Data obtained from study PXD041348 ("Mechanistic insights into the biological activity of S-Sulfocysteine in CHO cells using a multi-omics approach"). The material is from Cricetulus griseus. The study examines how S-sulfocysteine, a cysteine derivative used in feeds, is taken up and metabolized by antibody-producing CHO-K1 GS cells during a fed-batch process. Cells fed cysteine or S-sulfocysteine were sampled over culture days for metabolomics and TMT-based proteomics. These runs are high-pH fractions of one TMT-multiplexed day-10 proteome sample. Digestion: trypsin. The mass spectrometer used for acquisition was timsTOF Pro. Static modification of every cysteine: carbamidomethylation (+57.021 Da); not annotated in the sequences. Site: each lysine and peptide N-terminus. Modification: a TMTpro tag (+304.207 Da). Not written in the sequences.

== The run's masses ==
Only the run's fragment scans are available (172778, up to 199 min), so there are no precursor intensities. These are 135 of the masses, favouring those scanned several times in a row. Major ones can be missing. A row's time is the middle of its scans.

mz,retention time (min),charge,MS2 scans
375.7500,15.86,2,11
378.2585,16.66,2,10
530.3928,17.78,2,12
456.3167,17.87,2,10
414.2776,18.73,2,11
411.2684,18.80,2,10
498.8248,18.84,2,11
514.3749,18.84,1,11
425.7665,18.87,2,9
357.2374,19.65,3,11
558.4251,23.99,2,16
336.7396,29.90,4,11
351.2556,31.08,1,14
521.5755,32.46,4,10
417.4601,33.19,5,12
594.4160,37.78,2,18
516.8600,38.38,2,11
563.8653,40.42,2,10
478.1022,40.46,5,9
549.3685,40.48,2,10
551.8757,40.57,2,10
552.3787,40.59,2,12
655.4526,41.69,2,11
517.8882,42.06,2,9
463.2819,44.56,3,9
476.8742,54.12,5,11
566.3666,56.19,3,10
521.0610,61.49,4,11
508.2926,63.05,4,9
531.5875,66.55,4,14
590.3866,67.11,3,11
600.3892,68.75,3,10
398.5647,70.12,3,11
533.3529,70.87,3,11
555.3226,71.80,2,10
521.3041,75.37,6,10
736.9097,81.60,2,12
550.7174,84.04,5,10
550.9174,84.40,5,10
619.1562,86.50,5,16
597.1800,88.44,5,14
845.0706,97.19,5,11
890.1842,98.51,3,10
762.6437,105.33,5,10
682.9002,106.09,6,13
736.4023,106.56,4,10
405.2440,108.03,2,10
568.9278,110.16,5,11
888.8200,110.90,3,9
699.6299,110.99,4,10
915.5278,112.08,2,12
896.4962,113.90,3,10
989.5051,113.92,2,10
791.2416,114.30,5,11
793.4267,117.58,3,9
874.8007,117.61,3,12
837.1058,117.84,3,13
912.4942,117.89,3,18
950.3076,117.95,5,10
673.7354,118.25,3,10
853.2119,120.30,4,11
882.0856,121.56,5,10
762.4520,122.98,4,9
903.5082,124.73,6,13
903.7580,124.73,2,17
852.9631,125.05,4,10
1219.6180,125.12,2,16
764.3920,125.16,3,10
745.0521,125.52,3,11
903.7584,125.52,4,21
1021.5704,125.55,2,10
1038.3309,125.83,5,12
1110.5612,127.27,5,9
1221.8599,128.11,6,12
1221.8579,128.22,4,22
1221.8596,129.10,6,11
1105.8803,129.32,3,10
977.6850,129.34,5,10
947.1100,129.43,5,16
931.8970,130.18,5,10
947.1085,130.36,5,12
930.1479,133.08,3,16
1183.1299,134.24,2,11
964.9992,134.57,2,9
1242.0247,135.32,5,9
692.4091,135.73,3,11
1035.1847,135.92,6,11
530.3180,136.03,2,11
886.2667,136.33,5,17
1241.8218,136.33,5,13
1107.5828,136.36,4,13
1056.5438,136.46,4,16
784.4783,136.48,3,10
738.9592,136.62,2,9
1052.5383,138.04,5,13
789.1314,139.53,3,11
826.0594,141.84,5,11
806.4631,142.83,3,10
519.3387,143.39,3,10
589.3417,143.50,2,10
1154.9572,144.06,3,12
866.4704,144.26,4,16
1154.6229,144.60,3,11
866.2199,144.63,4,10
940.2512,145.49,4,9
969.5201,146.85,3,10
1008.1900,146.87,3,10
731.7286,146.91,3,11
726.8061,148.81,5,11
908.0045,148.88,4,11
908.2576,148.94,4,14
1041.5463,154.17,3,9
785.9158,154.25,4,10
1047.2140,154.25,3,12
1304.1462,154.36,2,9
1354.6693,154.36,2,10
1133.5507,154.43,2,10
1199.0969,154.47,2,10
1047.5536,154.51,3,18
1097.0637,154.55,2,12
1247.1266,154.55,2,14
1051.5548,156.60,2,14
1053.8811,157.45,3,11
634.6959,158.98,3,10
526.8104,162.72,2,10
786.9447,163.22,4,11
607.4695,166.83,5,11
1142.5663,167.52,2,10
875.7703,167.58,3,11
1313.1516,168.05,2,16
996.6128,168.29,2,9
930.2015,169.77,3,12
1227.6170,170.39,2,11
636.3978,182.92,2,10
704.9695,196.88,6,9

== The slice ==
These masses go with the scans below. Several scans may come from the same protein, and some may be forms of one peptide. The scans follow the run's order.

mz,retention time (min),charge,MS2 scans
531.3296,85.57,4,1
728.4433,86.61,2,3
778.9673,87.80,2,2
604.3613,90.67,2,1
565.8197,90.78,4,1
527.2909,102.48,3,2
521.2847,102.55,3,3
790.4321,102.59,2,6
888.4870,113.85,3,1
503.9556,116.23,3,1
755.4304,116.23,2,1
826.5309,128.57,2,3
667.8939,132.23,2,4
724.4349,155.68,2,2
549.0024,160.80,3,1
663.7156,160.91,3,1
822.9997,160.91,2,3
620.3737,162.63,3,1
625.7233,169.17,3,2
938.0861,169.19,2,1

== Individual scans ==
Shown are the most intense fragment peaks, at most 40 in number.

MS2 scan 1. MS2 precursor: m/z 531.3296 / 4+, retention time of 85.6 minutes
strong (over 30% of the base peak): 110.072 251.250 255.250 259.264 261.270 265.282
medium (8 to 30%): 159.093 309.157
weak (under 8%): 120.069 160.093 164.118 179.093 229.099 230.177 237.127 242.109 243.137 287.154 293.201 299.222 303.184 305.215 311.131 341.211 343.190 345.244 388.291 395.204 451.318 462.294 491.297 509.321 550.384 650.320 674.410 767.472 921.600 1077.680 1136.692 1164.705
Sequences that fit: {"WKPGSLASHVK": "firm, 99%"}
Protein: Cell division control protein 2-like (Cdk1, G3HVL1)
Annotated peaks: 110.072 = immonium H | 159.093 = immonium W | 305.215 = cleaved tag | 451.318 = y1 | 462.294 = b2^2+ | 491.297 = b1 | 550.384 = y2 | 1077.680 = b4 | 1164.705 = b5

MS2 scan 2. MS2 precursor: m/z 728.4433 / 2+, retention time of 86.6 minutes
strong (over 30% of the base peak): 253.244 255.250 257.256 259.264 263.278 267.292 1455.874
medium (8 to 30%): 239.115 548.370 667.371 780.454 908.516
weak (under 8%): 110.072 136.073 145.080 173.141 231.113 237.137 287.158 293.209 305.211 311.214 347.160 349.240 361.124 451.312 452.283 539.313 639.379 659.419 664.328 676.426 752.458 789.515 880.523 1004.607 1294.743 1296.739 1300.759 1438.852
Sequences that fit: {"FSQIQPK": "good, 90%"}
Protein: Acetoacetyl-CoA synthetase (Aacs, A0A8C2MQ59)
Annotated peaks: 305.211 = cleaved tag | 451.312 = y1 | 452.283 = b1 | 539.313 = b2 | 548.370 = y2 | 639.379 = a3 | 667.371 = b3 | 676.426 = y3 | 752.458 = a4 | 780.454 = b4 | 789.515 = y4 | 880.523 = a5 | 908.516 = b5 | 1004.607 = y6 | 1455.874 = p

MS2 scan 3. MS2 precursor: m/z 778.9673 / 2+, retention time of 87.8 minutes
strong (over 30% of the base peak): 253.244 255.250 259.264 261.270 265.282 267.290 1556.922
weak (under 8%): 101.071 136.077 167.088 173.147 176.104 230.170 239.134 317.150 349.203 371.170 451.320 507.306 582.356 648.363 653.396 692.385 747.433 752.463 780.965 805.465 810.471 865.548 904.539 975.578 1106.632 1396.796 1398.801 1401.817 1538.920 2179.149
Sequences that fit: {"TTGQIVAMK": "good, 90%"}
Protein: Cell division control protein 2-like (Cdk1, G3HVL1)
Annotated peaks: 101.071 = immonium Q | 451.320 = y1 | 507.306 = b2 | 582.356 = y2 | 653.396 = y3 | 692.385 = b4 | 752.463 = y4 | 805.465 = b5 | 865.548 = y5 | 904.539 = b6 | 975.578 = b7 | 1106.632 = b8 | 1556.922 = p

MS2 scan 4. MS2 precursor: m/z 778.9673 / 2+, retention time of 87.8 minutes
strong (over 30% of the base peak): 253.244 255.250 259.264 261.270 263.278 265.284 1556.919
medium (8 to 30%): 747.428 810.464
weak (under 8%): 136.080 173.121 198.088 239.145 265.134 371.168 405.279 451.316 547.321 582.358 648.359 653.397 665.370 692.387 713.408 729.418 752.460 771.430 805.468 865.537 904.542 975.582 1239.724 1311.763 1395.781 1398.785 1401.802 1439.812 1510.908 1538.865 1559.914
Same precursor as scan 3 and at about the same time. Shared peaks include scan 3's b5, b6, b7, y1, y2, y3, y4 and y5.
Sequences that fit: {"TTGQIVAMK": "good, 90%"}
Protein: Cell division control protein 2-like (Cdk1, G3HVL1)
Annotated peaks: 451.316 = y1 | 582.358 = y2 | 653.397 = y3 | 692.387 = b4 | 752.460 = y4 | 805.468 = b5 | 865.537 = y5 | 904.542 = b6 | 975.582 = b7 | 1556.919 = p

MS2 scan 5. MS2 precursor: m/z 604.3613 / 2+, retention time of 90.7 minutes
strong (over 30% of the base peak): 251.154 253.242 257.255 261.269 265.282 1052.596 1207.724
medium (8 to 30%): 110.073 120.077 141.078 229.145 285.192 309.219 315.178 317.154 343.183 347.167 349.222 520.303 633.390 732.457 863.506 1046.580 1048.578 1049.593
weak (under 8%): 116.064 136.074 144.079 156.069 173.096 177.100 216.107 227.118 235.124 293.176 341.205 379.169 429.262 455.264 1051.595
Sequences that fit: {"TGGIVMLGR": "good, 90%"}
Protein: Acetoacetyl-CoA synthetase (Aacs, A0A8C2MQ59)
Annotated peaks: 520.303 = b3 | 633.390 = b4 | 732.457 = b5 | 863.506 = b6

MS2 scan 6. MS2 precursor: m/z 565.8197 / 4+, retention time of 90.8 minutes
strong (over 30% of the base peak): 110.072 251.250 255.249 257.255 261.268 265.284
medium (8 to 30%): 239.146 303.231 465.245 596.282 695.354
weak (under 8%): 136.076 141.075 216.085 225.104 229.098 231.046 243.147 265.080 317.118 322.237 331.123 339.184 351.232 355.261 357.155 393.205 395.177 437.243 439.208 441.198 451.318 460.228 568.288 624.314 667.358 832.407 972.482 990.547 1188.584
Sequences that fit: {"CMVHSAGGTLIQHLK": "firm, 99%"}
Protein: Acetoacetyl-CoA synthetase (Aacs, A0A8C2MQ59)
Annotated peaks: 110.072 = immonium H | 351.232 = y3^2+ | 437.243 = a1 | 451.318 = y1 | 460.228 = b5^2+ | 465.245 = b1 | 568.288 = a2 | 596.282 = b2 | 667.358 = a3 | 695.354 = b3 | 832.407 = b4 | 972.482 = b6-H2O

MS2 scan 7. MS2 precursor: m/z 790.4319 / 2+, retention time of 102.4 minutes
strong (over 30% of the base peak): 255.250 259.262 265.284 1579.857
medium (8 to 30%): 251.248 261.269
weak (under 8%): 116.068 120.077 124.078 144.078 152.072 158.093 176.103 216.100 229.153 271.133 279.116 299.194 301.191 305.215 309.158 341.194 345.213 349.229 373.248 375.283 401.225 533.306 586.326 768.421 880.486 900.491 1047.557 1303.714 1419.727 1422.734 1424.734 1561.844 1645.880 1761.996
Sequences that fit: {"PMFTVNTNVPR": "good, 90%"}
Protein: Macrophage migration inhibitory factor (Mif, G3HY08)
Annotated peaks: 158.093 = y1-NH3 | 305.215 = cleaved tag | 533.306 = b2 | 586.326 = y5 | 880.486 = b5 | 900.491 = y8 | 1047.557 = y9 | 1579.857 = p

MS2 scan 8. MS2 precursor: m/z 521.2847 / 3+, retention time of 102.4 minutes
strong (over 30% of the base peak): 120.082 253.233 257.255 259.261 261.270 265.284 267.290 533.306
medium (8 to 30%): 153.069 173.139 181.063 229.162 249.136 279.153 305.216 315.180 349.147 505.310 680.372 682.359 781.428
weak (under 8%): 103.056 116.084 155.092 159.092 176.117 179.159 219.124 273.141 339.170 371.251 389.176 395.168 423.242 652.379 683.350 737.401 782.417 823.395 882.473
Sequences that fit: {"PMFTVNT[Dehydrated]NVPR": "speculative, 30%", "PMFT[Dehydrated]VNTNVPR": "speculative, 5%"}
Protein: Macrophage migration inhibitory factor (Mif, G3HY08), if the peptide is right
Annotated peaks (best match): 120.082 = immonium F | 505.310 = a2 | 533.306 = b2 | 652.379 = a3 | 680.372 = b3 | 682.359 = y6 | 781.428 = p^2+ | 882.473 = y8

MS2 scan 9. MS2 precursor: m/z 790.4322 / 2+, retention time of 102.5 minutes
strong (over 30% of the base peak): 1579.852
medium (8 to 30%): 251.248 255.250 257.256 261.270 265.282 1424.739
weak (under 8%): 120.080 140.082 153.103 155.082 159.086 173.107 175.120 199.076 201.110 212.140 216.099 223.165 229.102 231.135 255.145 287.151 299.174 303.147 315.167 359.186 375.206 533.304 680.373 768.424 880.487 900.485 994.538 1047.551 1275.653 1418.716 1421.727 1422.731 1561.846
Same precursor as scan 7 and at about the same time. The peaks in common include that scan's b2, b5, y8 and y9.
Sequences that fit: {"PMFTVNTNVPR": "good, 90%"}
Protein: Macrophage migration inhibitory factor (Mif, G3HY08)
Annotated peaks: 120.080 = immonium F | 175.120 = y1 | 255.145 = y2-NH3 | 533.304 = b2 | 680.373 = b3 | 880.487 = b5 | 900.485 = y8 | 994.538 = b6 | 1047.551 = y9 | 1579.852 = p

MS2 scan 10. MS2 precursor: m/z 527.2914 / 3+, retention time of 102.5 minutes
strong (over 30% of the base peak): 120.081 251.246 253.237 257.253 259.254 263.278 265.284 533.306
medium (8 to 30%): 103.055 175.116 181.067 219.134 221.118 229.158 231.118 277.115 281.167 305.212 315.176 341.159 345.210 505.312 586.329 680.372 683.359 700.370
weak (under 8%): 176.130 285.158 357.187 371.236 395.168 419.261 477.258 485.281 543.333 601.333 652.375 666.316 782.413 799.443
The same neutral mass as scan 9, at another charge and at about the same time. Recurring here: scan 9's b2, b3 and y1.
Sequences that fit: {"PMFTVNTNVPR": "firm, 99%"}
Protein: Macrophage migration inhibitory factor (Mif, G3HY08)
Annotated peaks: 120.081 = immonium F | 175.116 = y1 | 285.158 = y5-NH3^2+ | 305.212 = cleaved tag | 371.236 = y3 | 485.281 = y4 | 505.312 = a2 | 533.306 = b2 | 586.329 = y5 | 652.375 = a3 | 680.372 = b3 | 700.370 = y6 | 782.413 = y7-NH3 | 799.443 = y7

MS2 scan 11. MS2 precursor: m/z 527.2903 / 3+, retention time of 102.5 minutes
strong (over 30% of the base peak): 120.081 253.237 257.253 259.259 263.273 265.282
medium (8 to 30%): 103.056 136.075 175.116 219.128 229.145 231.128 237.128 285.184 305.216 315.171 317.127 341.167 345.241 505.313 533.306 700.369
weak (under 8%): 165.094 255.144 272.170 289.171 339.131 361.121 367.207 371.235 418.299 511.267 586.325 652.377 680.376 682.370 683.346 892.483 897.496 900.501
The same neutral mass as scan 7, in a different charge state and at about the same time. The peaks in common include that scan's b2, y5 and y8.
Sequences that fit: {"PMFTVNTNVPR": "firm, 99%"}
Protein: Macrophage migration inhibitory factor (Mif, G3HY08)
Annotated peaks: 120.081 = immonium F | 175.116 = y1 | 255.144 = y2-NH3 | 272.170 = y2 | 371.235 = y3 | 505.313 = a2 | 533.306 = b2 | 586.325 = y5 | 652.377 = a3 | 680.376 = b3 | 682.370 = y6-H2O | 683.346 = y6-NH3 | 700.369 = y6 | 900.501 = y8

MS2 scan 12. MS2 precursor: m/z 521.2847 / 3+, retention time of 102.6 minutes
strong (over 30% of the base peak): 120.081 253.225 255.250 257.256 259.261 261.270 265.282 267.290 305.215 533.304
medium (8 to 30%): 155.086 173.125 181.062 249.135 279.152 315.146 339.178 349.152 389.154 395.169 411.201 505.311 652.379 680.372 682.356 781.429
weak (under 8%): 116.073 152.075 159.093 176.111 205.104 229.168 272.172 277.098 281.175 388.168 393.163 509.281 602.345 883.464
Relative to scan 11, this peptide measures about 18.02 Da lighter. The peaks in common include scan 11's b2, b3 and y2. Shifted by that mass: that scan's y6 to 682.356.
Sequences that fit: {"PMFTVNT[Dehydrated]NVPR": "good, 85%"}
Protein: Macrophage migration inhibitory factor (Mif, G3HY08)
Annotated peaks: 120.081 = immonium F | 272.172 = y2 | 305.215 = cleaved tag | 505.311 = a2 | 533.304 = b2 | 652.379 = a3 | 680.372 = b3 | 682.356 = y6 | 781.429 = b4

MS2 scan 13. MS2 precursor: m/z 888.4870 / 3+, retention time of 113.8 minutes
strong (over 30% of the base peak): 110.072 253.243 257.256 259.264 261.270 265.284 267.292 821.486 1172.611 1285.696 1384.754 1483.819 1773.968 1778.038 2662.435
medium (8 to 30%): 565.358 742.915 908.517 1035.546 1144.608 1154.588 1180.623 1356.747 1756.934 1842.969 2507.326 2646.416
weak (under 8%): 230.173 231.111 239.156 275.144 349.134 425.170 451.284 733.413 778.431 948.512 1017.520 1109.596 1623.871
Sequences that fit: {"FLGPNDSHIVVASNSPCLK": "firm, 99%"}
Protein: Transducin beta-like protein 3 (I79_007957, G3HBQ0)
Annotated peaks: 110.072 = immonium H | 565.358 = b2 | 733.413 = b11-H2O^2+ | 821.486 = y4 | 908.517 = y5 | 948.512 = b6 | 1017.520 = b7-H2O | 1035.546 = b7 | 1109.596 = y7 | 1144.608 = a8 | 1154.588 = b8-H2O | 1172.611 = b8 | 1180.623 = y8 | 1285.696 = b9 | 1384.754 = b10 | 1483.819 = b11 | 1623.871 = b13-H2O | 1842.969 = b15

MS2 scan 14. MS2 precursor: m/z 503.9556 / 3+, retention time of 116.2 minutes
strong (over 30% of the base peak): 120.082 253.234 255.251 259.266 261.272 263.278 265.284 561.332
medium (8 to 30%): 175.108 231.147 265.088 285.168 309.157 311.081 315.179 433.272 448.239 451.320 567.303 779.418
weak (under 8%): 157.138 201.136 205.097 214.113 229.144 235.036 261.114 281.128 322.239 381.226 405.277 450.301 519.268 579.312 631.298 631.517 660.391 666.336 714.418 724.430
Sequences that fit: {"QQVALFAAAMR": "firm, 99%"}
Protein: Acetoacetyl-CoA synthetase (Aacs, A0A8C2MQ59)
Annotated peaks: 120.082 = immonium F | 405.277 = a1 | 433.272 = b1 | 448.239 = y4 | 519.268 = y5 | 561.332 = b2 | 660.391 = b3 | 666.336 = y6 | 714.418 = b4-NH3 | 779.418 = y7

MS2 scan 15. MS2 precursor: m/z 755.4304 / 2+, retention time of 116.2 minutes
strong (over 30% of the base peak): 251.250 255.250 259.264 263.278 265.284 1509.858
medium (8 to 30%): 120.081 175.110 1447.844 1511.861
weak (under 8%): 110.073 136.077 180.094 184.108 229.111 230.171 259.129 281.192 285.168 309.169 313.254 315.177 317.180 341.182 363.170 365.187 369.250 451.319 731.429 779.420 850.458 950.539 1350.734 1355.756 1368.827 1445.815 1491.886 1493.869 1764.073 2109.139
Sequences that fit: {"QQVALFAAAMR": "tentative, 60%"}
Protein: Acetoacetyl-CoA synthetase (Aacs, A0A8C2MQ59), if the peptide is right
Annotated peaks: 120.081 = immonium F | 731.429 = b4 | 779.420 = y7 | 850.458 = y8 | 1509.858 = p

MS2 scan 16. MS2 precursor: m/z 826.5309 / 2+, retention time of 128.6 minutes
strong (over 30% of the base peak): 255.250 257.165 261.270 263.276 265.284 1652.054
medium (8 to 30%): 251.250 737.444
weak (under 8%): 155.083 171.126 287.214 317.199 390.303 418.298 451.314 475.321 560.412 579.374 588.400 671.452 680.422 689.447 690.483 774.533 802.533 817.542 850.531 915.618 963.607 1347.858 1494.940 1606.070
Sequences that fit: {"IGITILGTGAK": "good, 90%"}
Protein: Acetoacetyl-CoA synthetase (Aacs, A0A8C2MQ59)
Annotated peaks: 390.303 = a1 | 418.298 = b1 | 451.314 = y1 | 475.321 = b2 | 560.412 = a3 | 579.374 = y3 | 588.400 = b3 | 680.422 = y4 | 689.447 = b4 | 737.444 = y5 | 774.533 = a5 | 802.533 = b5 | 850.531 = y6 | 915.618 = b6 | 963.607 = y7 | 1652.054 = p

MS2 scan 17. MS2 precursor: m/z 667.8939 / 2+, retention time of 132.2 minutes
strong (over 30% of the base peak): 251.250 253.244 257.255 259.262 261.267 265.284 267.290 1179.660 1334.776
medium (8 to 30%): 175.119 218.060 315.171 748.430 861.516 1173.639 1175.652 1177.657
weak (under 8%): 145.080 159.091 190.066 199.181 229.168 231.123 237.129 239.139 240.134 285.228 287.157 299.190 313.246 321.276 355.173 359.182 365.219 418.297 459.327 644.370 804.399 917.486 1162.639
Sequences that fit: {"LLCGLLADR": "good, 90%"}
Protein: Macrophage migration inhibitory factor (Mif, G3HY08)
Annotated peaks: 175.119 = y1 | 418.297 = b1 | 644.370 = y6 | 748.430 = b4 | 804.399 = y7 | 861.516 = b5 | 917.486 = y8 | 1334.776 = p

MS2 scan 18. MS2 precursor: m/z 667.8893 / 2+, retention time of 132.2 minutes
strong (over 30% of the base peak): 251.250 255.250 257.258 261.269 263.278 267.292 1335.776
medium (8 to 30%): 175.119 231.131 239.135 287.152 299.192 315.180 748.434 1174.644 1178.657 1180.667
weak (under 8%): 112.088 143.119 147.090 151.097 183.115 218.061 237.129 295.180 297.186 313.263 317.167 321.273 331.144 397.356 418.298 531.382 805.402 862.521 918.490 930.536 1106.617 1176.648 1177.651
The same precursor as scan 17 and at about the same time. Shared peaks include scan 17's b1, b4 and y1.
Sequences that fit: {"LLCGLLADR": "good, 90%"}
Protein: Macrophage migration inhibitory factor (Mif, G3HY08)
Annotated peaks: 112.088 = immonium R-NH3 | 175.119 = y1 | 418.298 = b1 | 531.382 = b2 | 748.434 = b4

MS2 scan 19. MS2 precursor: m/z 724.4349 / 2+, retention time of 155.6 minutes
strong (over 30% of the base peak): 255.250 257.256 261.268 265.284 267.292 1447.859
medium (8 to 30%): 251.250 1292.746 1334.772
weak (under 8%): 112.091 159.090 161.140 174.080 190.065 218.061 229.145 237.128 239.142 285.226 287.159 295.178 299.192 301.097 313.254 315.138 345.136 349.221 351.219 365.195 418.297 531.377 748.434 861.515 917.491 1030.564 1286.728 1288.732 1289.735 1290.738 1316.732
Relative to scan 17, this peptide measures about 113.08 Da heavier. Shared peaks include scan 17's b1, b4 and b5. Moved by the same mass: that scan's y7 to 917.491 (y8 here), y8 to 1030.564 (y9 here).
Sequences that fit: {"LLCGLLADRL": "fair, 70%"}
Protein: Macrophage migration inhibitory factor (Mif, G3HY08), if the peptide is right
Annotated peaks: 418.297 = b1 | 531.377 = b2 | 748.434 = b4 | 861.515 = b5 | 917.491 = y8 | 1030.564 = y9 | 1447.859 = p

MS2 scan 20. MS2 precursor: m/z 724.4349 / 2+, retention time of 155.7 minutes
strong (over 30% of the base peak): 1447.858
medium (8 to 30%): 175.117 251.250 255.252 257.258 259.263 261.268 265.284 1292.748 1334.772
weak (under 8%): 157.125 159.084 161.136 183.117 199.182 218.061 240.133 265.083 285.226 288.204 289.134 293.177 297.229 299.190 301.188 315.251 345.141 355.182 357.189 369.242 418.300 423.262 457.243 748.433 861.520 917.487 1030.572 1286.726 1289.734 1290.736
Relative to scan 17, the neutral mass is about 113.08 Da heavier. Shared peaks include that scan's b1, b4 and b5. Moved by the same mass: that scan's y1 to 288.204 (y2 here), y7 to 917.487 (y8 here), y8 to 1030.572 (y9 here).
Sequences that fit: {"LLCGLLADRL": "good, 90%"}
Protein: Macrophage migration inhibitory factor (Mif, G3HY08)
Annotated peaks: 288.204 = y2 | 418.300 = b1 | 457.243 = y4-NH3 | 748.433 = b4 | 861.520 = b5 | 917.487 = y8 | 1030.572 = y9 | 1447.858 = p

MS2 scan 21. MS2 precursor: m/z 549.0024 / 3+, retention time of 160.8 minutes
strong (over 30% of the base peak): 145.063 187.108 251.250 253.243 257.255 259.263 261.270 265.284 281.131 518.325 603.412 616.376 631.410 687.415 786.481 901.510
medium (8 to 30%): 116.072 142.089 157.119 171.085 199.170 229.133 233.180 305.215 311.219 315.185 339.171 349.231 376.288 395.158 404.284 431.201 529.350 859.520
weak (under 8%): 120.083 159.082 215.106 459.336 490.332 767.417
Sequences that fit: {"VNILDVASGALLR": "firm, 99%"}
Protein: Transducin beta-like protein 3 (I79_007957, G3HBQ0)
Annotated peaks: 305.215 = cleaved tag | 376.288 = a1 | 404.284 = b1 | 490.332 = a2 | 518.325 = b2 | 529.350 = y5 | 603.412 = a3 | 616.376 = y6 | 631.410 = b3 | 687.415 = y7 | 786.481 = y8 | 859.520 = b5 | 901.510 = y9

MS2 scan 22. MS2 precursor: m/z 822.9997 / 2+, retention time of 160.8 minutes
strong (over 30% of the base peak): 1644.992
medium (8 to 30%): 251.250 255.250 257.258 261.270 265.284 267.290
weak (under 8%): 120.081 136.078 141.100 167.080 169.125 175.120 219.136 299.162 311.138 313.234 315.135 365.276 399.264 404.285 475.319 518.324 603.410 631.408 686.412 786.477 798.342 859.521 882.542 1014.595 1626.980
Same neutral mass as scan 21, in a different charge state and at about the same time. Shared peaks include that scan's b1, b2, b3, b5 and y8.
Sequences that fit: {"VNILDVASGALLR": "good, 90%"}
Protein: Transducin beta-like protein 3 (I79_007957, G3HBQ0)
Annotated peaks: 175.120 = y1 | 404.285 = b1 | 518.324 = b2 | 603.410 = a3 | 631.408 = b3 | 786.477 = y8 | 859.521 = b5 | 1014.595 = y10 | 1644.992 = p

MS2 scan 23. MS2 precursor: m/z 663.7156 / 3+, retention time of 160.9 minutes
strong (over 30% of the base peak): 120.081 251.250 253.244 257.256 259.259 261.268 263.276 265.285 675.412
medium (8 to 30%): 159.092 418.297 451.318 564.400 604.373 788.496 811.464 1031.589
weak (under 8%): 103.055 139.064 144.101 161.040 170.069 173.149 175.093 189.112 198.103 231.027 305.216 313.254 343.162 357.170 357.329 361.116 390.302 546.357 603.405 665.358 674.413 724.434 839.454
Sequences that fit: {"LWALQDFSCLK": "good, 90%"}
Protein: Transducin beta-like protein 3 (I79_007957, G3HBQ0)
Annotated peaks: 120.081 = immonium F | 159.092 = immonium W | 305.216 = cleaved tag | 390.302 = a1 | 418.297 = b1 | 451.318 = y1 | 564.400 = y2 | 604.373 = b2 | 675.412 = b3 | 724.434 = y3 | 788.496 = b4 | 811.464 = y4 | 1031.589 = b6

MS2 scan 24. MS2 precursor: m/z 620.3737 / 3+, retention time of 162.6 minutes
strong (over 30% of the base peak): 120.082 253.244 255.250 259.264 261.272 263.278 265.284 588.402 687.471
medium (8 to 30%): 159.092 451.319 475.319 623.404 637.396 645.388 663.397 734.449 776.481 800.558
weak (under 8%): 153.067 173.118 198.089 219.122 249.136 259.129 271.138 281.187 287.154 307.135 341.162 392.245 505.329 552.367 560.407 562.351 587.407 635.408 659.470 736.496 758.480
Sequences that fit: {"SIGTIFAELATK": "firm, 98%"}
Protein: Cell division control protein 2-like (Cdk1, G3HVL1)
Annotated peaks: 120.082 = immonium F | 392.245 = b1 | 451.319 = y1 | 505.329 = b2 | 552.367 = y2 | 562.351 = b3 | 623.404 = y3 | 635.408 = a4 | 645.388 = b4-H2O | 663.397 = b4 | 776.481 = b5

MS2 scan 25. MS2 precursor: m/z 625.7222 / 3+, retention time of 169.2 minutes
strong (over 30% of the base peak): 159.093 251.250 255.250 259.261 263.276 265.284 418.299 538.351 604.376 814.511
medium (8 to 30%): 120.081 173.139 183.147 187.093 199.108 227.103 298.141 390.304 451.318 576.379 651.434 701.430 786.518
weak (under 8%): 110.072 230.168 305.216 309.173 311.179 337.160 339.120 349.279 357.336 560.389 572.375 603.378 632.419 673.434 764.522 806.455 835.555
Sequences that fit: {"LWPLPEALLSK": "firm, 99%"}
Protein: Transducin beta-like protein 3 (I79_007957, G3HBQ0)
Annotated peaks: 159.093 = immonium W | 298.141 = int. PEA | 305.216 = cleaved tag | 390.304 = a1 | 418.299 = b1 | 451.318 = y1 | 538.351 = y2 | 576.379 = a2 | 604.376 = b2 | 651.434 = y3 | 673.434 = a3 | 701.430 = b3 | 764.522 = y4 | 786.518 = a4 | 814.511 = b4 | 835.555 = y5

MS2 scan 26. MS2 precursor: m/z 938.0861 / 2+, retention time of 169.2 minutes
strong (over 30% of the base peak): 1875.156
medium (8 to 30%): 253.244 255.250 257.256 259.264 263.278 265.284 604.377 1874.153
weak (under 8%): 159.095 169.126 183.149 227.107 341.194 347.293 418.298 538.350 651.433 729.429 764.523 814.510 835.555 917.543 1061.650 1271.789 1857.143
Same neutral mass as scan 25, in a different charge state and at about the same time. The peaks in common include scan 25's b1, b2, b4, y2, y3, y4 and y5.
Sequences that fit: {"LWPLPEALLSK": "good, 90%"}
Protein: Transducin beta-like protein 3 (I79_007957, G3HBQ0)
Annotated peaks: 418.298 = b1 | 538.350 = y2 | 604.377 = b2 | 651.433 = y3 | 729.429 = y10^2+ | 764.523 = y4 | 814.510 = b4 | 835.555 = y5 | 1061.650 = y7 | 1271.789 = y9 | 1875.156 = p

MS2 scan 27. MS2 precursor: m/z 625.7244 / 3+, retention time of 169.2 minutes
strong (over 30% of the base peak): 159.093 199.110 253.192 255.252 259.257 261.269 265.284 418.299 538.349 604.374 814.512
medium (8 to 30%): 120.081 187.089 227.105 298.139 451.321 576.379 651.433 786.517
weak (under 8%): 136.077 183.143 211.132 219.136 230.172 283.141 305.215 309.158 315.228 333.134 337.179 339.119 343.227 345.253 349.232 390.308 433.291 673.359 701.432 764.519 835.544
The same neutral mass as scan 26, in a different charge state and at about the same time. The peaks in common include scan 26's b1, b2, b4, y2, y3, y4 and y5.
Sequences that fit: {"LWPLPEALLSK": "firm, 99%"}
Protein: Transducin beta-like protein 3 (I79_007957, G3HBQ0)
Annotated peaks: 159.093 = immonium W | 298.139 = int. PEA | 305.215 = cleaved tag | 390.308 = a1 | 418.299 = b1 | 451.321 = y1 | 538.349 = y2 | 576.379 = a2 | 604.374 = b2 | 651.433 = y3 | 701.432 = b3 | 764.519 = y4 | 786.517 = a4 | 814.512 = b4 | 835.544 = y5

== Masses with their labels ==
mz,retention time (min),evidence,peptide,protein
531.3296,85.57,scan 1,WKPGSLASHVK,Cdk1
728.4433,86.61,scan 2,FSQIQPK,Aacs
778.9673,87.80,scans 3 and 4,TTGQIVAMK,Cdk1
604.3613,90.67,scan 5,TGGIVMLGR,Aacs
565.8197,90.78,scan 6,CMVHSAGGTLIQHLK,Aacs
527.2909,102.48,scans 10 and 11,PMFTVNTNVPR,Mif
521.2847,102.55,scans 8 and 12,PMFTVNT[Dehydrated]NVPR,Mif
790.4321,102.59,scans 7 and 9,PMFTVNTNVPR,Mif
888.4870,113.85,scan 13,FLGPNDSHIVVASNSPCLK,Transducin beta-like protein 3 (G3HBQ0)
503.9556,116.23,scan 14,QQVALFAAAMR,Aacs
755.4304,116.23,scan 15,QQVALFAAAMR (uncertain),"Aacs, if the peptide is right"
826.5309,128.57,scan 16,IGITILGTGAK,Aacs
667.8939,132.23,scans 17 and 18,LLCGLLADR,Mif
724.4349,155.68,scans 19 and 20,LLCGLLADRL,Mif
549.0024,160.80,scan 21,VNILDVASGALLR,Transducin beta-like protein 3 (G3HBQ0)
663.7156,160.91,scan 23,LWALQDFSCLK,Transducin beta-like protein 3 (G3HBQ0)
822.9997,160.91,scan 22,VNILDVASGALLR,Transducin beta-like protein 3 (G3HBQ0)
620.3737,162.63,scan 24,SIGTIFAELATK,Cdk1
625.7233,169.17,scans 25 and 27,LWPLPEALLSK,Transducin beta-like protein 3 (G3HBQ0)
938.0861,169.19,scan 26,LWPLPEALLSK,Transducin beta-like protein 3 (G3HBQ0)

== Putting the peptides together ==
- Scans 1, 3, 4 and 24: 3 peptides of Cell division control protein 2-like (Cdk1, G3HVL1). These scans cover residues 25-33, 189-200 and 244-254 of its 297 residues.
- Scans 2, 5, 6, 14 and 16: 5 peptides of Acetoacetyl-CoA synthetase (Aacs, A0A8C2MQ59). These scans cover residues 136-146, 196-202, 299-313, 373-383 and 531-539 of its 672 residues. Scan 15 may belong here too.
- Scans 7, 9, 10, 11, 12, 17, 18 and 20: 3 peptides of Macrophage migration inhibitory factor (Mif, G3HY08). These scans cover residues 2-12 and 79-88 of its 115 residues. Scans 8 and 19 may belong here too.
- Scans 13, 21, 22, 23, 25, 26 and 27: 4 peptides of Transducin beta-like protein 3 (I79_007957, G3HBQ0). These scans cover residues 47-59, 342-360, 448-458 and 547-557 of its 802 residues.